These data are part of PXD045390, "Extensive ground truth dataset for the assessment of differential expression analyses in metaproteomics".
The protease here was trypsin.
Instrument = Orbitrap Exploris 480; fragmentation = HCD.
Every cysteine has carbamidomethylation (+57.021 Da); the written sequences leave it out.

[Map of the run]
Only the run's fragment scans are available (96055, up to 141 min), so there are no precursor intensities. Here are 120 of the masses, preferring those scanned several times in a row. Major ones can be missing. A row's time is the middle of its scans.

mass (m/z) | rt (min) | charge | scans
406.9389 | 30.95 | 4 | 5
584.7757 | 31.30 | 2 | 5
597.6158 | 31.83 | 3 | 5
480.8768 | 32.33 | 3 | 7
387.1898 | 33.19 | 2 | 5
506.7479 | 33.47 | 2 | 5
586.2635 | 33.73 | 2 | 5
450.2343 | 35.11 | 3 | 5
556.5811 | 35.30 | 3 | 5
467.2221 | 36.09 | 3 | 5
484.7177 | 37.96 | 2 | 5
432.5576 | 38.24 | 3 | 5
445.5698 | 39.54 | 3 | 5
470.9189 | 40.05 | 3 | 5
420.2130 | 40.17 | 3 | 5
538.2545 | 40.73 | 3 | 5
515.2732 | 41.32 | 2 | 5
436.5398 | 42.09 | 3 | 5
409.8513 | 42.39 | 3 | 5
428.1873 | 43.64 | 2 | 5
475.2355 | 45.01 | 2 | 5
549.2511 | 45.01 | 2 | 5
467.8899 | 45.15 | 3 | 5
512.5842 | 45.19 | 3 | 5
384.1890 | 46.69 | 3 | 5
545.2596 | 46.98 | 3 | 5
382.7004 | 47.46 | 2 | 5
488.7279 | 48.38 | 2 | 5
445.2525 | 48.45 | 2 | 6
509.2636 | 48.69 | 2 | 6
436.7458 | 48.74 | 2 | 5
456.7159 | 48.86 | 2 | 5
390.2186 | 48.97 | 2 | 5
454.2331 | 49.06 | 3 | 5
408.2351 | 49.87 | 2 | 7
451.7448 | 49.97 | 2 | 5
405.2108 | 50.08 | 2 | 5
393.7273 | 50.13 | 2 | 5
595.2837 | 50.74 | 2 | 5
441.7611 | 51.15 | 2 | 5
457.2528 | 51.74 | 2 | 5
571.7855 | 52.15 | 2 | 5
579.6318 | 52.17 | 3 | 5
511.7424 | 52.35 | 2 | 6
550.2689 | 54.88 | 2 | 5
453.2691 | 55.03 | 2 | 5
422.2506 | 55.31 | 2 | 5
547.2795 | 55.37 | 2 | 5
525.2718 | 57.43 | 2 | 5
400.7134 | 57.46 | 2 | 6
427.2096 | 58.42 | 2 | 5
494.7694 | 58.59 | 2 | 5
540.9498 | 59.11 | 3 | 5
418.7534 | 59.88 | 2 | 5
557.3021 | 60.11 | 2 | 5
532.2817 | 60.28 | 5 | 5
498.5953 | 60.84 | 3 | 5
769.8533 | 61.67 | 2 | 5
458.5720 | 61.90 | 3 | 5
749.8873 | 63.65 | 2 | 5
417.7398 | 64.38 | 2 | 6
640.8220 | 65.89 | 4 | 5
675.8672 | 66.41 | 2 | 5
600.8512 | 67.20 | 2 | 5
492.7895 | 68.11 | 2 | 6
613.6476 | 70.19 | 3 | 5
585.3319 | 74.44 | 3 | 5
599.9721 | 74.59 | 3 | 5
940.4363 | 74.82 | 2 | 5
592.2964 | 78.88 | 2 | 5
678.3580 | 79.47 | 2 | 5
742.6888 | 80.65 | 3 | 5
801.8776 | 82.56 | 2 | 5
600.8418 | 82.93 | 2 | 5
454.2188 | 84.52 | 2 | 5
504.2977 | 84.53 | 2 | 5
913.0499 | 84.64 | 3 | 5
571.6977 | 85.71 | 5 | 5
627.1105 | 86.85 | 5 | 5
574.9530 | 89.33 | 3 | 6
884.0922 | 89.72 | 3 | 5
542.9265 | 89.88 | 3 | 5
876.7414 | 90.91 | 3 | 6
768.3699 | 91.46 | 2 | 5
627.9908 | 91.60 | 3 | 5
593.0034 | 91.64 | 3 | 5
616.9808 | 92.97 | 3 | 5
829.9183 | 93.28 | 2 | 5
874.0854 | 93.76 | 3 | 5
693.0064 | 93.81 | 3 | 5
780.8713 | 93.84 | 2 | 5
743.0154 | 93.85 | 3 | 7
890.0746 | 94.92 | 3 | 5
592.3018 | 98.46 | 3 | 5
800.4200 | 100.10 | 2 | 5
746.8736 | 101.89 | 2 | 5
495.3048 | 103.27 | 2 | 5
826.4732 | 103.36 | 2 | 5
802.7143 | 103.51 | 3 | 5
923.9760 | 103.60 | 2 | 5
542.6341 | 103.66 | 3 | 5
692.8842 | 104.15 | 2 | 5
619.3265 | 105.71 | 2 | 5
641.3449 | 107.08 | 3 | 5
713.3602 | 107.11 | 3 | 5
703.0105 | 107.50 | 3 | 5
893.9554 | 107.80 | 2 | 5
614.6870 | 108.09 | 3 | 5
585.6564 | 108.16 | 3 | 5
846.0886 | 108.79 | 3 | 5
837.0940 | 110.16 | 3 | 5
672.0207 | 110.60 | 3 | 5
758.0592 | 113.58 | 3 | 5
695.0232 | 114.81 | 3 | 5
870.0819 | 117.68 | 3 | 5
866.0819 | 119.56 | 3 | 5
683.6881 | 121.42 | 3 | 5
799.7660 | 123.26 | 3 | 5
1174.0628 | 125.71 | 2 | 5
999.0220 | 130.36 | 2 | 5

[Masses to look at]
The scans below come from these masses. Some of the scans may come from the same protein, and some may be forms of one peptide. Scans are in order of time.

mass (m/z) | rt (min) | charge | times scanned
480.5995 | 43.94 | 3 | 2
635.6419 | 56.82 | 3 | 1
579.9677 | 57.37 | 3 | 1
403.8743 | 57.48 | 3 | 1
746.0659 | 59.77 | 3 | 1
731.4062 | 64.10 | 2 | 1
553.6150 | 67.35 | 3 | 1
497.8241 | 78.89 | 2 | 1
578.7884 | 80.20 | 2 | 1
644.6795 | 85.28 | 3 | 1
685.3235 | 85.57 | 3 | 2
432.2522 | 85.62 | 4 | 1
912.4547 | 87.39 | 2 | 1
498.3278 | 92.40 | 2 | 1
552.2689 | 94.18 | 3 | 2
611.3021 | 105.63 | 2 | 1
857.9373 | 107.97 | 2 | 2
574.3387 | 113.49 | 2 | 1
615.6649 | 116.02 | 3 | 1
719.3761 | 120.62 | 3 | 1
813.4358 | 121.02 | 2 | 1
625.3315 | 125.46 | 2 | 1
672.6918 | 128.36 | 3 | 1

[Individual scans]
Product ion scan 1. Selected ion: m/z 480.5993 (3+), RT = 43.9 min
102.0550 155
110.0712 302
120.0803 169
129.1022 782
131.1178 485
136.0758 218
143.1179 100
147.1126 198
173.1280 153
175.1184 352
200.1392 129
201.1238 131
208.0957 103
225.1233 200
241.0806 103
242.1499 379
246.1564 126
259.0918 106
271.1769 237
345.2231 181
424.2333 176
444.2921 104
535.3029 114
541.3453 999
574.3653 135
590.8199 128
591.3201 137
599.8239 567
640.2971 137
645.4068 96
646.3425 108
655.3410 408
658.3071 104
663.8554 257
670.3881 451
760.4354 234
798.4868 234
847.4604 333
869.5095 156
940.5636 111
Labelled peaks:
ion	m/z
y1	175.1184
y2	246.1564
y3	345.2231
y4	444.2921
y5	541.3453
y5++	271.1769
y6	670.3881
y7	798.4868
y8	869.5095
y9	940.5636
y10++	535.3029
y11++	599.8239
y12++	663.8554
b2	242.1499
y11-H2O++	590.8199
y12-NH3++	655.3410
b2-NH3	225.1233
AK internal	200.1392
EE-H2O internal	241.0806
EE internal	259.0918
immonium E	102.0550
y11-H2O++ M+1	591.3201
Candidate sequences:
- LQEEAAKEPVVAR [99%]

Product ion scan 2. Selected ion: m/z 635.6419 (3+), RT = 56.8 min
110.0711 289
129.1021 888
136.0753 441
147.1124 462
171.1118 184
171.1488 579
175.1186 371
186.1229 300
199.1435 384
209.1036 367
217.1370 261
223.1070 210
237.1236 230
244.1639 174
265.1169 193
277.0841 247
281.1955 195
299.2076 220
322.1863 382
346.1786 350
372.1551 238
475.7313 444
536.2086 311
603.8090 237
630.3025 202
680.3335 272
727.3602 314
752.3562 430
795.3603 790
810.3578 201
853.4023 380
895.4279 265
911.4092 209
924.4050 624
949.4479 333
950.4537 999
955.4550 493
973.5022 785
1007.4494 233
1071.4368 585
Labelled peaks:
ion	m/z
y1	175.1186
y6	752.3562
y7	853.4023
y8	950.4537
y8++	475.7313
b6	630.3025
b7	727.3602
b9	955.4550
a2	129.1021
immonium Y	136.0753
Candidate sequences:
- VGTEKDPPMPTSETYPR [90%]

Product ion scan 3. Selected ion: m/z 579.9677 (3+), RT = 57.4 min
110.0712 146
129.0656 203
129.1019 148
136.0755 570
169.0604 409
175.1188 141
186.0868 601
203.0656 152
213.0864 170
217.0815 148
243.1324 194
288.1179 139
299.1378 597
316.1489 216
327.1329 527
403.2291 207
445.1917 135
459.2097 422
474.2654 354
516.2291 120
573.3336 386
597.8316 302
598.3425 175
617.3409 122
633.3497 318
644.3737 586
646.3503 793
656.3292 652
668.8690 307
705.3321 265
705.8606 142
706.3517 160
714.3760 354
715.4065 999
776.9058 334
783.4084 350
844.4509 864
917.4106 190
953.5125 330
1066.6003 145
Labelled peaks:
ion	m/z
y1	175.1188
y6	646.3503
y7	783.4084
y9	953.5125
y10	1066.6003
y12++	597.8316
y13++	633.3497
y14++	668.8690
y16++	776.9058
b2	186.0868
b2-NH3	169.0604
SEA internal	288.1179
immonium H	110.0712
Candidate sequences:
- GQSEAAGALGLHPSSVTR [99%]
Probably co-isolated: SDIEAAVAGGAAK [z=2] - b2 203.0656, b3 316.1489, y5 403.2291, b4 445.1917, y6 474.2654, b5 516.2291, y7 573.3336, y8 644.3737, y9 715.4065, y10 844.4509

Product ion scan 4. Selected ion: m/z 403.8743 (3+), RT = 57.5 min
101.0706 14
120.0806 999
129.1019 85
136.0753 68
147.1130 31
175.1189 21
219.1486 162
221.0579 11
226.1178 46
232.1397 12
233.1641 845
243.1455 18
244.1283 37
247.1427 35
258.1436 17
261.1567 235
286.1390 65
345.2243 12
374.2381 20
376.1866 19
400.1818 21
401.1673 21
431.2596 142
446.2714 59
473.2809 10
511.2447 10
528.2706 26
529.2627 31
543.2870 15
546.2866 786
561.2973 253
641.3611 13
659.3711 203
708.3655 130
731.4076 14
Labelled peaks: no assignments
Candidate sequences: unassigned
A peptide near this m/z would explain some peaks: FIDGLNK [z=2] - y1 147.1130, y2 261.1567, y3 374.2381, b3 376.1866, y4 431.2596, y5 546.2866, y6 659.3711

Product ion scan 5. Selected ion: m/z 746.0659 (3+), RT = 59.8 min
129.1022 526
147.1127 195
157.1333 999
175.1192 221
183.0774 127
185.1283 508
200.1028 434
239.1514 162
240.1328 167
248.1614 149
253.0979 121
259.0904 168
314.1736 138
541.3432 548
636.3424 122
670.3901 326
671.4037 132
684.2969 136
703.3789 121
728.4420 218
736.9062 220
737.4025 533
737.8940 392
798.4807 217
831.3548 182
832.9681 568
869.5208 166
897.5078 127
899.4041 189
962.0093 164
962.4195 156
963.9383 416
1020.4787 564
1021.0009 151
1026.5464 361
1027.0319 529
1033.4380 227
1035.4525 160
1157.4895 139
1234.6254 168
Compared with scan 1, this peptide measures about 796.40 Da heavier. Recurring here: that scan's y1, y5, y6, y7 and y8.
Labelled peaks:
ion	m/z
y1	175.1192
y5	541.3432
y6	670.3901
y7	798.4807
y8	869.5208
y15++	832.9681
y16++	897.5078
y17++	962.0093
y18++	1026.5464
b2	185.1283
b3	314.1736
a2	157.1333
Candidate sequences:
- AIEEEPKLQEEAAKEPVVAR [90%]

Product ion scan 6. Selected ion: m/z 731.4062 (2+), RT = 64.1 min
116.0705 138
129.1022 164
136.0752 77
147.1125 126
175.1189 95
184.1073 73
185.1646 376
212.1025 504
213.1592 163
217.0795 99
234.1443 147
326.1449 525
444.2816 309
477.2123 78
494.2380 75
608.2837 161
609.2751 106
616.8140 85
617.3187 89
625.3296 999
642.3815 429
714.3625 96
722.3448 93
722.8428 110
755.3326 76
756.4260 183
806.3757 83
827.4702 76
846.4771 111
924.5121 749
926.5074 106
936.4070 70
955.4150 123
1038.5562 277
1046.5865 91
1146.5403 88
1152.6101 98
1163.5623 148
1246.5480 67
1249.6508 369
Labelled peaks:
ion	m/z
y1	147.1125
y2	234.1443
y4	444.2816
y6	642.3815
y7	756.4260
y9	924.5121
y10	1038.5562
y12	1249.6508
y12++	625.3296
b2	213.1592
y1-H2O	129.1022
y12-NH3++	616.8140
a2	185.1646
PN-CO internal	184.1073
PN internal	212.1025
PNN internal	326.1449
PNNPA internal	494.2380
y12-NH3++ M+1	617.3187
Candidate sequences:
- LVPNNPANPTPLSK [99%]

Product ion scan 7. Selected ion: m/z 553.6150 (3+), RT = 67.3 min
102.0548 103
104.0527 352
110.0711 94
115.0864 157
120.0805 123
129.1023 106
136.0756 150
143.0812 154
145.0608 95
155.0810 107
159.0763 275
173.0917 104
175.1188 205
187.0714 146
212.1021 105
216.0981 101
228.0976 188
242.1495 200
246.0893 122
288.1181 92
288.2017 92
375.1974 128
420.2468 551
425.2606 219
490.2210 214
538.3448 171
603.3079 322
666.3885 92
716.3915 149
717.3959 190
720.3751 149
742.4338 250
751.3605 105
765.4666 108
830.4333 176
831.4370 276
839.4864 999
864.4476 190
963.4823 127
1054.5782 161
Labelled peaks:
ion	m/z
y1	175.1188
y2	288.2017
y3	425.2606
y4	538.3448
y6	742.4338
y7	839.4864
y7++	420.2468
y10	1054.5782
b2	145.0608
b3-H2O	228.0976
PG internal	155.0810
TG internal	159.0763
AT internal	173.0917
GE internal	187.0714
TGG internal	216.0981
TGE internal	288.1181
immonium E	102.0548
immonium H	110.0711
immonium F	120.0805
Candidate sequences:
- GSTGEATGGTPGFIHLR as its M+1 isotope [99%]

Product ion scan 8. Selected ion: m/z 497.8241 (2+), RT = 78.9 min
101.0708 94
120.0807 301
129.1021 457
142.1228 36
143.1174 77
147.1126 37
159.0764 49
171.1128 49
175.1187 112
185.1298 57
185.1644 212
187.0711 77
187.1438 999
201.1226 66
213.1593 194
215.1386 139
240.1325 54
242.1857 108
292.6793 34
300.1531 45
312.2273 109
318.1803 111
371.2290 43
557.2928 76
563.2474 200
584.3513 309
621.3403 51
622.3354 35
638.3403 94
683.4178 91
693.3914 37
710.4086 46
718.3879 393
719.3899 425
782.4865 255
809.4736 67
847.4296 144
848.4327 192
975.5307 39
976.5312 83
Labelled peaks:
ion	m/z
y1	175.1187
y5	584.3513
y5++	292.6793
y6	683.4178
y7	782.4865
b2	213.1593
b3	312.2273
a2	185.1644
immonium Q	101.0708
Candidate sequences:
- LVVVPQALR [98%]

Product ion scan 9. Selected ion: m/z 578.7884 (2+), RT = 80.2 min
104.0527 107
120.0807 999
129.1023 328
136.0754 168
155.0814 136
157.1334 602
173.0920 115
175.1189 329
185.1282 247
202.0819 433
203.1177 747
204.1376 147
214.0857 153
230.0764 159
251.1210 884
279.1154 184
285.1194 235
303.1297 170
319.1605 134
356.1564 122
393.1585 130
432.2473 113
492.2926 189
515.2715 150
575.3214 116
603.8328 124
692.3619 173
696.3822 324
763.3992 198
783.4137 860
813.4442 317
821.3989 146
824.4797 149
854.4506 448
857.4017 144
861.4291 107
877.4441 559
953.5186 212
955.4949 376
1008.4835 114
Labelled peaks:
ion	m/z
y1	175.1189
y4	492.2926
y6	696.3822
y7	783.4137
y8	854.4506
y9	955.4949
b2	202.0819
b3	303.1297
b3-H2O	285.1194
b4-H2O	356.1564
immonium F	120.0807
Candidate sequences:
- SNTASGFGFLR [99%]
Probably co-isolated: FMNAIM(ox)LDGK [z=2] - b2 279.1154, y3 319.1605, b3 393.1585, y4 432.2473, y6 692.3619, y7 763.3992, y8 877.4441, y9 1008.4835

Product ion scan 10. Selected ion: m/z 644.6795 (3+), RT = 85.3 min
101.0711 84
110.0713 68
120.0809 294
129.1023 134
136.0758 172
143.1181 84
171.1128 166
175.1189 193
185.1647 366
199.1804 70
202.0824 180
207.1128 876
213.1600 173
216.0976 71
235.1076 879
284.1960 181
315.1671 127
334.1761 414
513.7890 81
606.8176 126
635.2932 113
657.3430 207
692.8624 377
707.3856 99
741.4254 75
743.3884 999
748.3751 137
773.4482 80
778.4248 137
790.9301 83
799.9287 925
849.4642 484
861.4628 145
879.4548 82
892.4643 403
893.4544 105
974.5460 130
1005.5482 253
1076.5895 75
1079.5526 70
Labelled peaks:
ion	m/z
y1	175.1189
y7	741.4254
y9++	513.7890
y11++	606.8176
y12++	657.3430
y13++	692.8624
y14++	743.3884
y15++	799.9287
y16++	849.4642
b2	235.1076
b3	334.1761
b17++	879.4548
y15-H2O++	790.9301
a2	207.1128
VL-CO internal	185.1647
VL internal	213.1600
immonium F	120.0809
Candidate sequences:
- SFVLTATGEERPEGIGLR [99%]
Probably co-isolated: VAILNANYIAAR [z=2] - b2 171.1128, b3 284.1960, y6 707.3856, y7 778.4248, y8 892.4643, y9 1005.5482

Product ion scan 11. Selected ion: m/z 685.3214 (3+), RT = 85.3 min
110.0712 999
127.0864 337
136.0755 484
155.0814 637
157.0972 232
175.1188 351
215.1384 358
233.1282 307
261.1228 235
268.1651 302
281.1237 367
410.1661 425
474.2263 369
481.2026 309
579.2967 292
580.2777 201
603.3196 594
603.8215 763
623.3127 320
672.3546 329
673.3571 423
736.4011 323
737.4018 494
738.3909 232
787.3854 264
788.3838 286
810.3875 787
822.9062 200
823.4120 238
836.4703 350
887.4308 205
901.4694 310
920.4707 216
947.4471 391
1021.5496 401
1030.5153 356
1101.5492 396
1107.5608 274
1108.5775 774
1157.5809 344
Labelled peaks:
ion	m/z
y1	175.1188
y7	810.3875
y8	947.4471
y8++	474.2263
y10	1157.5809
y10++	579.2967
y14++	787.3854
y15++	822.9062
y16++	887.4308
b2	281.1237
b3	410.1661
b4	481.2026
immonium H	110.0712
y15++ M+1	823.4120
Candidate sequences:
- (ac)-THEAVDTTPLHGTGWSFR [90%]

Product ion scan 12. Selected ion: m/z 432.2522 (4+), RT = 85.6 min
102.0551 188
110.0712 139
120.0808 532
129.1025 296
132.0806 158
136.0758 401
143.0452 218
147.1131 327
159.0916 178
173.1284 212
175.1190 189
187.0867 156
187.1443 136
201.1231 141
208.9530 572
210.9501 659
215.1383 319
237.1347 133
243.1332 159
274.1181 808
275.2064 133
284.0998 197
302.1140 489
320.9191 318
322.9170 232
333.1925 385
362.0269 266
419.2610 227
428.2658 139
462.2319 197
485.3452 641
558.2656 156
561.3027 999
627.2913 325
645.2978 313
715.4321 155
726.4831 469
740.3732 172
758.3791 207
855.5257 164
Labelled peaks:
ion	m/z
y1	147.1131
y2	275.2064
y4	485.3452
y7	726.4831
y8	855.5257
y8++	428.2658
b2	237.1347
b5	558.2656
b6	645.2978
b7	758.3791
y1-H2O	129.1025
y8-H2O++	419.2610
b6-H2O	627.2913
b7-H2O	740.3732
immonium E	102.0551
immonium H	110.0712
immonium Y	136.0758
Candidate sequences:
- VHSAYSLLEGALPLKK [99%]

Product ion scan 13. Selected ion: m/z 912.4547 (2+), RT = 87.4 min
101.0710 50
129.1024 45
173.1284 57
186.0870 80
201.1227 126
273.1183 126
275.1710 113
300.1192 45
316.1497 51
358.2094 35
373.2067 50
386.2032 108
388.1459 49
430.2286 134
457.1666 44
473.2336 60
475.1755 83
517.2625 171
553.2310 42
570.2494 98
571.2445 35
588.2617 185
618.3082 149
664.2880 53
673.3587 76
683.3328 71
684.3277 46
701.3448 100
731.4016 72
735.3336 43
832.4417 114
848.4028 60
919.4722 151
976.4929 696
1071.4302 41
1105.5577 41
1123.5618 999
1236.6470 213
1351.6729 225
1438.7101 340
Labelled peaks:
ion	m/z
y3	373.2067
y4	430.2286
y5	517.2625
y6	618.3082
y8	832.4417
y9	919.4722
y10	976.4929
y11	1123.5618
y12	1236.6470
y13	1351.6729
y14	1438.7101
b2	201.1227
b4	386.2032
b5	473.2336
b6	588.2617
b7	701.3448
y1-H2O	129.1024
y11-H2O	1105.5577
b6-H2O	570.2494
b7-H2O	683.3328
a2	173.1284
a4	358.2094
GQ internal	186.0870
SGQ internal	273.1183
SDI internal	316.1497
GQSD internal	388.1459
immonium Q	101.0710
Candidate sequences:
- LSGQSDIFGSTLTSGPEK [99%]

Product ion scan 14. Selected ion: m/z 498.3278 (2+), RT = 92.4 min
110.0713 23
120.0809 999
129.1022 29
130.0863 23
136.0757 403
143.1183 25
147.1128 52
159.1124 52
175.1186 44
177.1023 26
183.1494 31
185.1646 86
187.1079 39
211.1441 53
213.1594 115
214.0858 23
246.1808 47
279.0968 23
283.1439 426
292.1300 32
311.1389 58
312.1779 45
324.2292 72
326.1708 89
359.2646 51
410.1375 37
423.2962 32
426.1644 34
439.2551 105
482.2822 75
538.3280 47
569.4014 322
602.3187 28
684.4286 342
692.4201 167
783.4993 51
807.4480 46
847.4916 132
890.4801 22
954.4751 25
Labelled peaks:
ion	m/z
y1	147.1128
y2	246.1808
y6	684.4286
y7	783.4993
b2	213.1594
y1-H2O	129.1022
y1-NH3	130.0863
a2	185.1646
Candidate sequences:
- IVVPVIEVK [98%]
Probably co-isolated: FYDPLLVK [z=2] - b2 311.1389, y3 359.2646, b3 426.1644, y5 569.4014, y7 847.4916

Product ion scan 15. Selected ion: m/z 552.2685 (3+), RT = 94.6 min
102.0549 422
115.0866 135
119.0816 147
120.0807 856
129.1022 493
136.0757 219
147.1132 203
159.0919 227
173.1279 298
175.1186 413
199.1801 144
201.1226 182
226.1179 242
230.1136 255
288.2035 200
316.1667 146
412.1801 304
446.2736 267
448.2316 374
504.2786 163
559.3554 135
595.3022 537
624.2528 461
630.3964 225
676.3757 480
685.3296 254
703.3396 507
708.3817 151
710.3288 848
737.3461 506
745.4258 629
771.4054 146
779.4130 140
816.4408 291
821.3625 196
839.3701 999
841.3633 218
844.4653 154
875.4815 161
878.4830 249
Labelled peaks:
ion	m/z
y1	175.1186
y2	288.2035
y3	448.2316
y4	595.3022
y5	710.3288
y6	839.3701
b7	703.3396
y6-H2O	821.3625
b7-H2O	685.3296
SI-CO internal	173.1279
SI internal	201.1226
PFA internal	316.1667
immonium E	102.0549
immonium F	120.0807
Candidate sequences:
- GDKPFASIEDFCLR [99%]

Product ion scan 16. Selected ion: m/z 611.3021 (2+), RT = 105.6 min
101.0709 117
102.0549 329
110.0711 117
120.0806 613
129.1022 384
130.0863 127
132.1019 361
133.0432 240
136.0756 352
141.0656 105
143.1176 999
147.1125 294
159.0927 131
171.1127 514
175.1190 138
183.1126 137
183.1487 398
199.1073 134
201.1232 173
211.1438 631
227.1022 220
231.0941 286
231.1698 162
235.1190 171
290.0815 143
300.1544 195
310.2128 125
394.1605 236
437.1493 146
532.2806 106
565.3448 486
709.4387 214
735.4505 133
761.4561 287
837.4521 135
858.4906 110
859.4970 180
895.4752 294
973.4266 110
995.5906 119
Labelled peaks: no assignments
Candidate sequences: unidentified

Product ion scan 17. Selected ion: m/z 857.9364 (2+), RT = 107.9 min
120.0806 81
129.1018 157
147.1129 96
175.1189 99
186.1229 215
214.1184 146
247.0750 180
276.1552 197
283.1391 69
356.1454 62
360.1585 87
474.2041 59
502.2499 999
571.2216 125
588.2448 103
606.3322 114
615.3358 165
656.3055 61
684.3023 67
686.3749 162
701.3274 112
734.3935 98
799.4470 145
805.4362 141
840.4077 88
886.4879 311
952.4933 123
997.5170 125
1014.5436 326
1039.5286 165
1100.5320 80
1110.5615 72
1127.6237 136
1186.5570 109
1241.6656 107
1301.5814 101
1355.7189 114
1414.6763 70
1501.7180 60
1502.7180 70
Labelled peaks:
ion	m/z
y1	147.1129
y2	276.1552
y4	502.2499
y5	615.3358
y6	686.3749
y7	799.4470
y8	886.4879
y9	1014.5436
y10	1127.6237
y11	1241.6656
y12	1355.7189
b2	247.0750
b3	360.1585
b4	474.2041
b5	588.2448
b6	701.3274
b10	1100.5320
y1-H2O	129.1018
y9-NH3	997.5170
b5-NH3	571.2216
b6-NH3	684.3023
PEE internal	356.1454
Candidate sequences:
- MDINNLQSLALPEEK [99%]

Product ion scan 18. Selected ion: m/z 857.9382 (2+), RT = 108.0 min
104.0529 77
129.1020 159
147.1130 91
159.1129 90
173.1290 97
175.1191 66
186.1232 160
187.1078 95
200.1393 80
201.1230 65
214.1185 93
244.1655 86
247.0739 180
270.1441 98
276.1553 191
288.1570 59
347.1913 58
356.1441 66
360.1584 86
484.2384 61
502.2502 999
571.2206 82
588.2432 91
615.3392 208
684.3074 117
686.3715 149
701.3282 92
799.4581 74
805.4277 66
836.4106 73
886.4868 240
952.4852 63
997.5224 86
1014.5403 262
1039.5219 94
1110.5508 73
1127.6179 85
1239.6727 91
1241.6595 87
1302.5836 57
The same precursor as scan 17 and at about the same time. The peaks in common include that scan's y4, y5, y6, y7, y8, y9, y10 and y11.
Labelled peaks:
ion	m/z
y1	147.1130
y2	276.1553
y4	502.2502
y5	615.3392
y6	686.3715
y7	799.4581
y8	886.4868
y9	1014.5403
y10	1127.6179
y11	1241.6595
b2	247.0739
b3	360.1584
b5	588.2432
b6	701.3282
y1-H2O	129.1020
y4-H2O	484.2384
y9-NH3	997.5224
b5-NH3	571.2206
b6-NH3	684.3074
SL-CO internal	173.1290
SL internal	201.1230
PEE internal	356.1441
immonium M	104.0529
Candidate sequences:
- MDINNLQSLALPEEK [99%]

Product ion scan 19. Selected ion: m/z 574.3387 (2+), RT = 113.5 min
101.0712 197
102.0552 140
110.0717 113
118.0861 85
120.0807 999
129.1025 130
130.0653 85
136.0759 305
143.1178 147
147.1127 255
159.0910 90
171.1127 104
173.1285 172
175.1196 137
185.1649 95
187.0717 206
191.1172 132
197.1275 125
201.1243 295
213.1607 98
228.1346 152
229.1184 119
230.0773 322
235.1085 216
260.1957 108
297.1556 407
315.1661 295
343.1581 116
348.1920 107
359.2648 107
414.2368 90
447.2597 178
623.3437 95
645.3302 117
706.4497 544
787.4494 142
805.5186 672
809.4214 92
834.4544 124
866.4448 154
Labelled peaks:
ion	m/z
y1	147.1127
y2	260.1957
y3	359.2648
y6	706.4497
y7	805.5186
b3	230.0773
b4	343.1581
y1-H2O	129.1025
a4	315.1661
SFI internal	348.1920
LVSF internal	447.2597
immonium F	120.0807
Candidate sequences:
- GDGLVSFIVIK [99%]

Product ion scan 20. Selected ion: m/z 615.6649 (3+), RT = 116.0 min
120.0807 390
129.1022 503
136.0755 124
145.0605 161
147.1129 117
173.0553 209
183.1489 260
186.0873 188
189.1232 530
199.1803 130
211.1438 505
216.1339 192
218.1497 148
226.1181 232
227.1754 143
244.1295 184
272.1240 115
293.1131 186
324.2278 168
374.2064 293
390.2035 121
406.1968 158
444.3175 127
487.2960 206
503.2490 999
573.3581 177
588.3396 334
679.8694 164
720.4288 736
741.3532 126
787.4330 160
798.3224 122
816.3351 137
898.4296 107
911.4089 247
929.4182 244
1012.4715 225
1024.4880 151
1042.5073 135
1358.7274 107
Labelled peaks:
ion	m/z
y1	147.1129
y2	218.1497
y4	444.3175
y5	573.3581
y6	720.4288
y12	1358.7274
y12++	679.8694
y14++	787.4330
b2	173.0553
b3	272.1240
b5++	244.1295
b9	898.4296
b10	1012.4715
y1-H2O	129.1022
a2	145.0605
IFE internal	390.2035
immonium F	120.0807
Candidate sequences:
- N(deam)GVSKPQADNIFELLAK [98%]

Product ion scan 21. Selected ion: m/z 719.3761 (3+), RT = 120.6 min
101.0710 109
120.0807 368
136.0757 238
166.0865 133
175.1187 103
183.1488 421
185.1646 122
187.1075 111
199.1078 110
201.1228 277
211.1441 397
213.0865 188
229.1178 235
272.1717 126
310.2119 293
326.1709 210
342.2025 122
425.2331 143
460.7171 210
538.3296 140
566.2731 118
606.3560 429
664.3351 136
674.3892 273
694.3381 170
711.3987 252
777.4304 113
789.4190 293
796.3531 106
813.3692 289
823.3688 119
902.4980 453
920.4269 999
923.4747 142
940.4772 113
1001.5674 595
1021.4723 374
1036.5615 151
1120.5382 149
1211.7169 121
Labelled peaks:
ion	m/z
y1	175.1187
y2	272.1717
y4	566.2731
y5	694.3381
y6	823.3688
y7	920.4269
y7++	460.7171
y8	1021.4723
y9	1120.5382
b2	229.1178
b3	342.2025
b7	711.3987
b9	923.4747
b10	1036.5615
a2	201.1228
TP internal	199.1078
PD internal	213.0865
PDI internal	326.1709
immonium Q	101.0710
immonium Y	136.0757
Candidate sequences:
- LDLAGLQPDIVTPEQYMPR [99%]

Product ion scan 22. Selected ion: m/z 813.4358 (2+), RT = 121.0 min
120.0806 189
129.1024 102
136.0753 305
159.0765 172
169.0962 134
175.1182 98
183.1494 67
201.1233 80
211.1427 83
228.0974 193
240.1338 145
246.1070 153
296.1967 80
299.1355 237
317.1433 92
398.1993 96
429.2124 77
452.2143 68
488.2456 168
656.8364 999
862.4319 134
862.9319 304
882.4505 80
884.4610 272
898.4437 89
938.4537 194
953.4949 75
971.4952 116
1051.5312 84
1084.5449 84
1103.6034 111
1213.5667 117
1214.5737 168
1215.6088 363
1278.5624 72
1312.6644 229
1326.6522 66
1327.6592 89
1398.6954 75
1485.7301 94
Labelled peaks:
ion	m/z
y1	175.1182
y4	488.2456
y7	884.4610
y8	971.4952
y10	1215.6088
y11	1312.6644
y11++	656.8364
b2	201.1233
b3-H2O	296.1967
LP-CO internal	183.1494
LP internal	211.1427
PPFS internal	429.2124
immonium F	120.0806
Candidate sequences:
- ISLPPFSPWLPSER [99%]
Probably co-isolated: TGSAYYAPAASAIEMAESYLKDK [z=3] - b2 159.0765, b3 246.1070, b4 317.1433, y7 882.4505, y8 953.4949, y10 1213.5667, y11 1326.6522

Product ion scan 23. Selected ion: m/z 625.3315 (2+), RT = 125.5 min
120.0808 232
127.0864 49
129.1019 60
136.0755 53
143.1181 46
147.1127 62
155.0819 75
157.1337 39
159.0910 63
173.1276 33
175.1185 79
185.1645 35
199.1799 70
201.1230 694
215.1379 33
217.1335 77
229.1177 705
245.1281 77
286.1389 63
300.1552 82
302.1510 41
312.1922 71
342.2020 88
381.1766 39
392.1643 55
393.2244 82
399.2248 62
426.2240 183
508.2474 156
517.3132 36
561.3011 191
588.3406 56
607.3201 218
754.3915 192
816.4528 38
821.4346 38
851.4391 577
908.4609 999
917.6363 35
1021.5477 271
Labelled peaks:
ion	m/z
y1	175.1185
y3	393.2244
y4	508.2474
y5	607.3201
y6	754.3915
y7	851.4391
y7++	426.2240
y8	908.4609
y9	1021.5477
b2	229.1177
b3	342.2020
b4	399.2248
a2	201.1230
GP-CO internal	127.0864
GP internal	155.0819
PF-CO internal	217.1335
PF internal	245.1281
VDA internal	286.1389
GPF internal	302.1510
immonium F	120.0808
Candidate sequences:
- DLLGPFVDAFR [99%]

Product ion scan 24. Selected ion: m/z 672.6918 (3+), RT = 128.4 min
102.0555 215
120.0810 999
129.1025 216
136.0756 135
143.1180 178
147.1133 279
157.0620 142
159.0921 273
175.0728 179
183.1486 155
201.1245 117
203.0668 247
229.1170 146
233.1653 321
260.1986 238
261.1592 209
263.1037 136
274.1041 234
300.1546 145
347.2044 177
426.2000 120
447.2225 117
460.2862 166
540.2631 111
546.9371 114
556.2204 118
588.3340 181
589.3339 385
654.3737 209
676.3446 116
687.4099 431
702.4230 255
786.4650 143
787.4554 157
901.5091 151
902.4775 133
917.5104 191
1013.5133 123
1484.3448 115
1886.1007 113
Labelled peaks:
ion	m/z
y3	347.2044
y4	460.2862
y5	589.3339
y6	702.4230
y8	917.5104
b2	261.1592
b4	447.2225
a2	233.1653
ADL internal	300.1546
immonium E	102.0555
immonium F	120.0810
Candidate sequences:
- LFADLPEALENTIEIATR [90%]

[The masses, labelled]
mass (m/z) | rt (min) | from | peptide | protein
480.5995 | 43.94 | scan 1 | LQEEAAKEPVVAR | dnaE3
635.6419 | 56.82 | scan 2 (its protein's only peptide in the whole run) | VGTEKDPPMPTSETYPR | Polysaccharide synthesis protein (Q1MER0) (rests on one peptide)
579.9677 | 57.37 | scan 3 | GQSEAAGALGLHPSSVTR | aapQ
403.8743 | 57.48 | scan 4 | no label | -
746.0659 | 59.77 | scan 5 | AIEEEPKLQEEAAKEPVVAR | dnaE3
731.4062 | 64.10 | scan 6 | LVPNNPANPTPLSK | dnaE3
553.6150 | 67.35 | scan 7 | GSTGEATGGTPGFIHLR as its M+1 isotope | dnaE3
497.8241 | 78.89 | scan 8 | LVVVPQALR | aapQ
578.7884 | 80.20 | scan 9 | SNTASGFGFLR | aapQ
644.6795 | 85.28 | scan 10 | SFVLTATGEERPEGIGLR | dnaE3
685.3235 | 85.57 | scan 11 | (ac)-THEAVDTTPLHGTGWSFR | aapQ
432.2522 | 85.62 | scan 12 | VHSAYSLLEGALPLKK | dnaE3
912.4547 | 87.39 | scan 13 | LSGQSDIFGSTLTSGPEK | dnaE3
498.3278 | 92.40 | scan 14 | IVVPVIEVK | alpha-L-fucosidase (Q1M7N0)
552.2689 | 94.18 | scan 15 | GDKPFASIEDFCLR | dnaE3
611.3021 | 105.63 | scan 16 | no label | -
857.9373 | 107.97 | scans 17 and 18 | MDINNLQSLALPEEK | alpha-L-fucosidase (Q1M7N0)
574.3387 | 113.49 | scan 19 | GDGLVSFIVIK | dnaE3
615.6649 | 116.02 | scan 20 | N(deam)GVSKPQADNIFELLAK | dnaE3
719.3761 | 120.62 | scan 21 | LDLAGLQPDIVTPEQYMPR | alpha-L-fucosidase (Q1M7N0)
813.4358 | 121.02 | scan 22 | ISLPPFSPWLPSER | dnaE3
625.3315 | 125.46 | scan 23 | DLLGPFVDAFR | alpha-L-fucosidase (Q1M7N0)
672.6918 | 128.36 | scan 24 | LFADLPEALENTIEIATR | dnaE3

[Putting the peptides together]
- Scans 1, 5, 6, 7, 10, 12, 13, 15, 19, 20, 22 and 24: 12 peptides of DNA polymerase III subunit alpha (dnaE3, Q1MIJ2, Rhizobium johnstonii). These scans cover residues 7-39, 272-289, 489-522, 751-767, 870-883, 932-963, 1062-1079 and 1118-1128 of its 1165 residues.
- Scans 3, 8, 9 and 11: 4 peptides of General L-amino acid transport system permease protein AapQ (aapQ, Q52813, Rhizobium johnstonii). These scans cover residues 2-19, 58-68 and 298-324 of its 400 residues.
- Scans 14, 17, 18, 21 and 23: 4 peptides of alpha-L-fucosidase (pRL100274, Q1M7N0, Rhizobium johnstonii). These scans cover residues 1-15, 112-122, 233-251 and 426-434 of its 445 residues.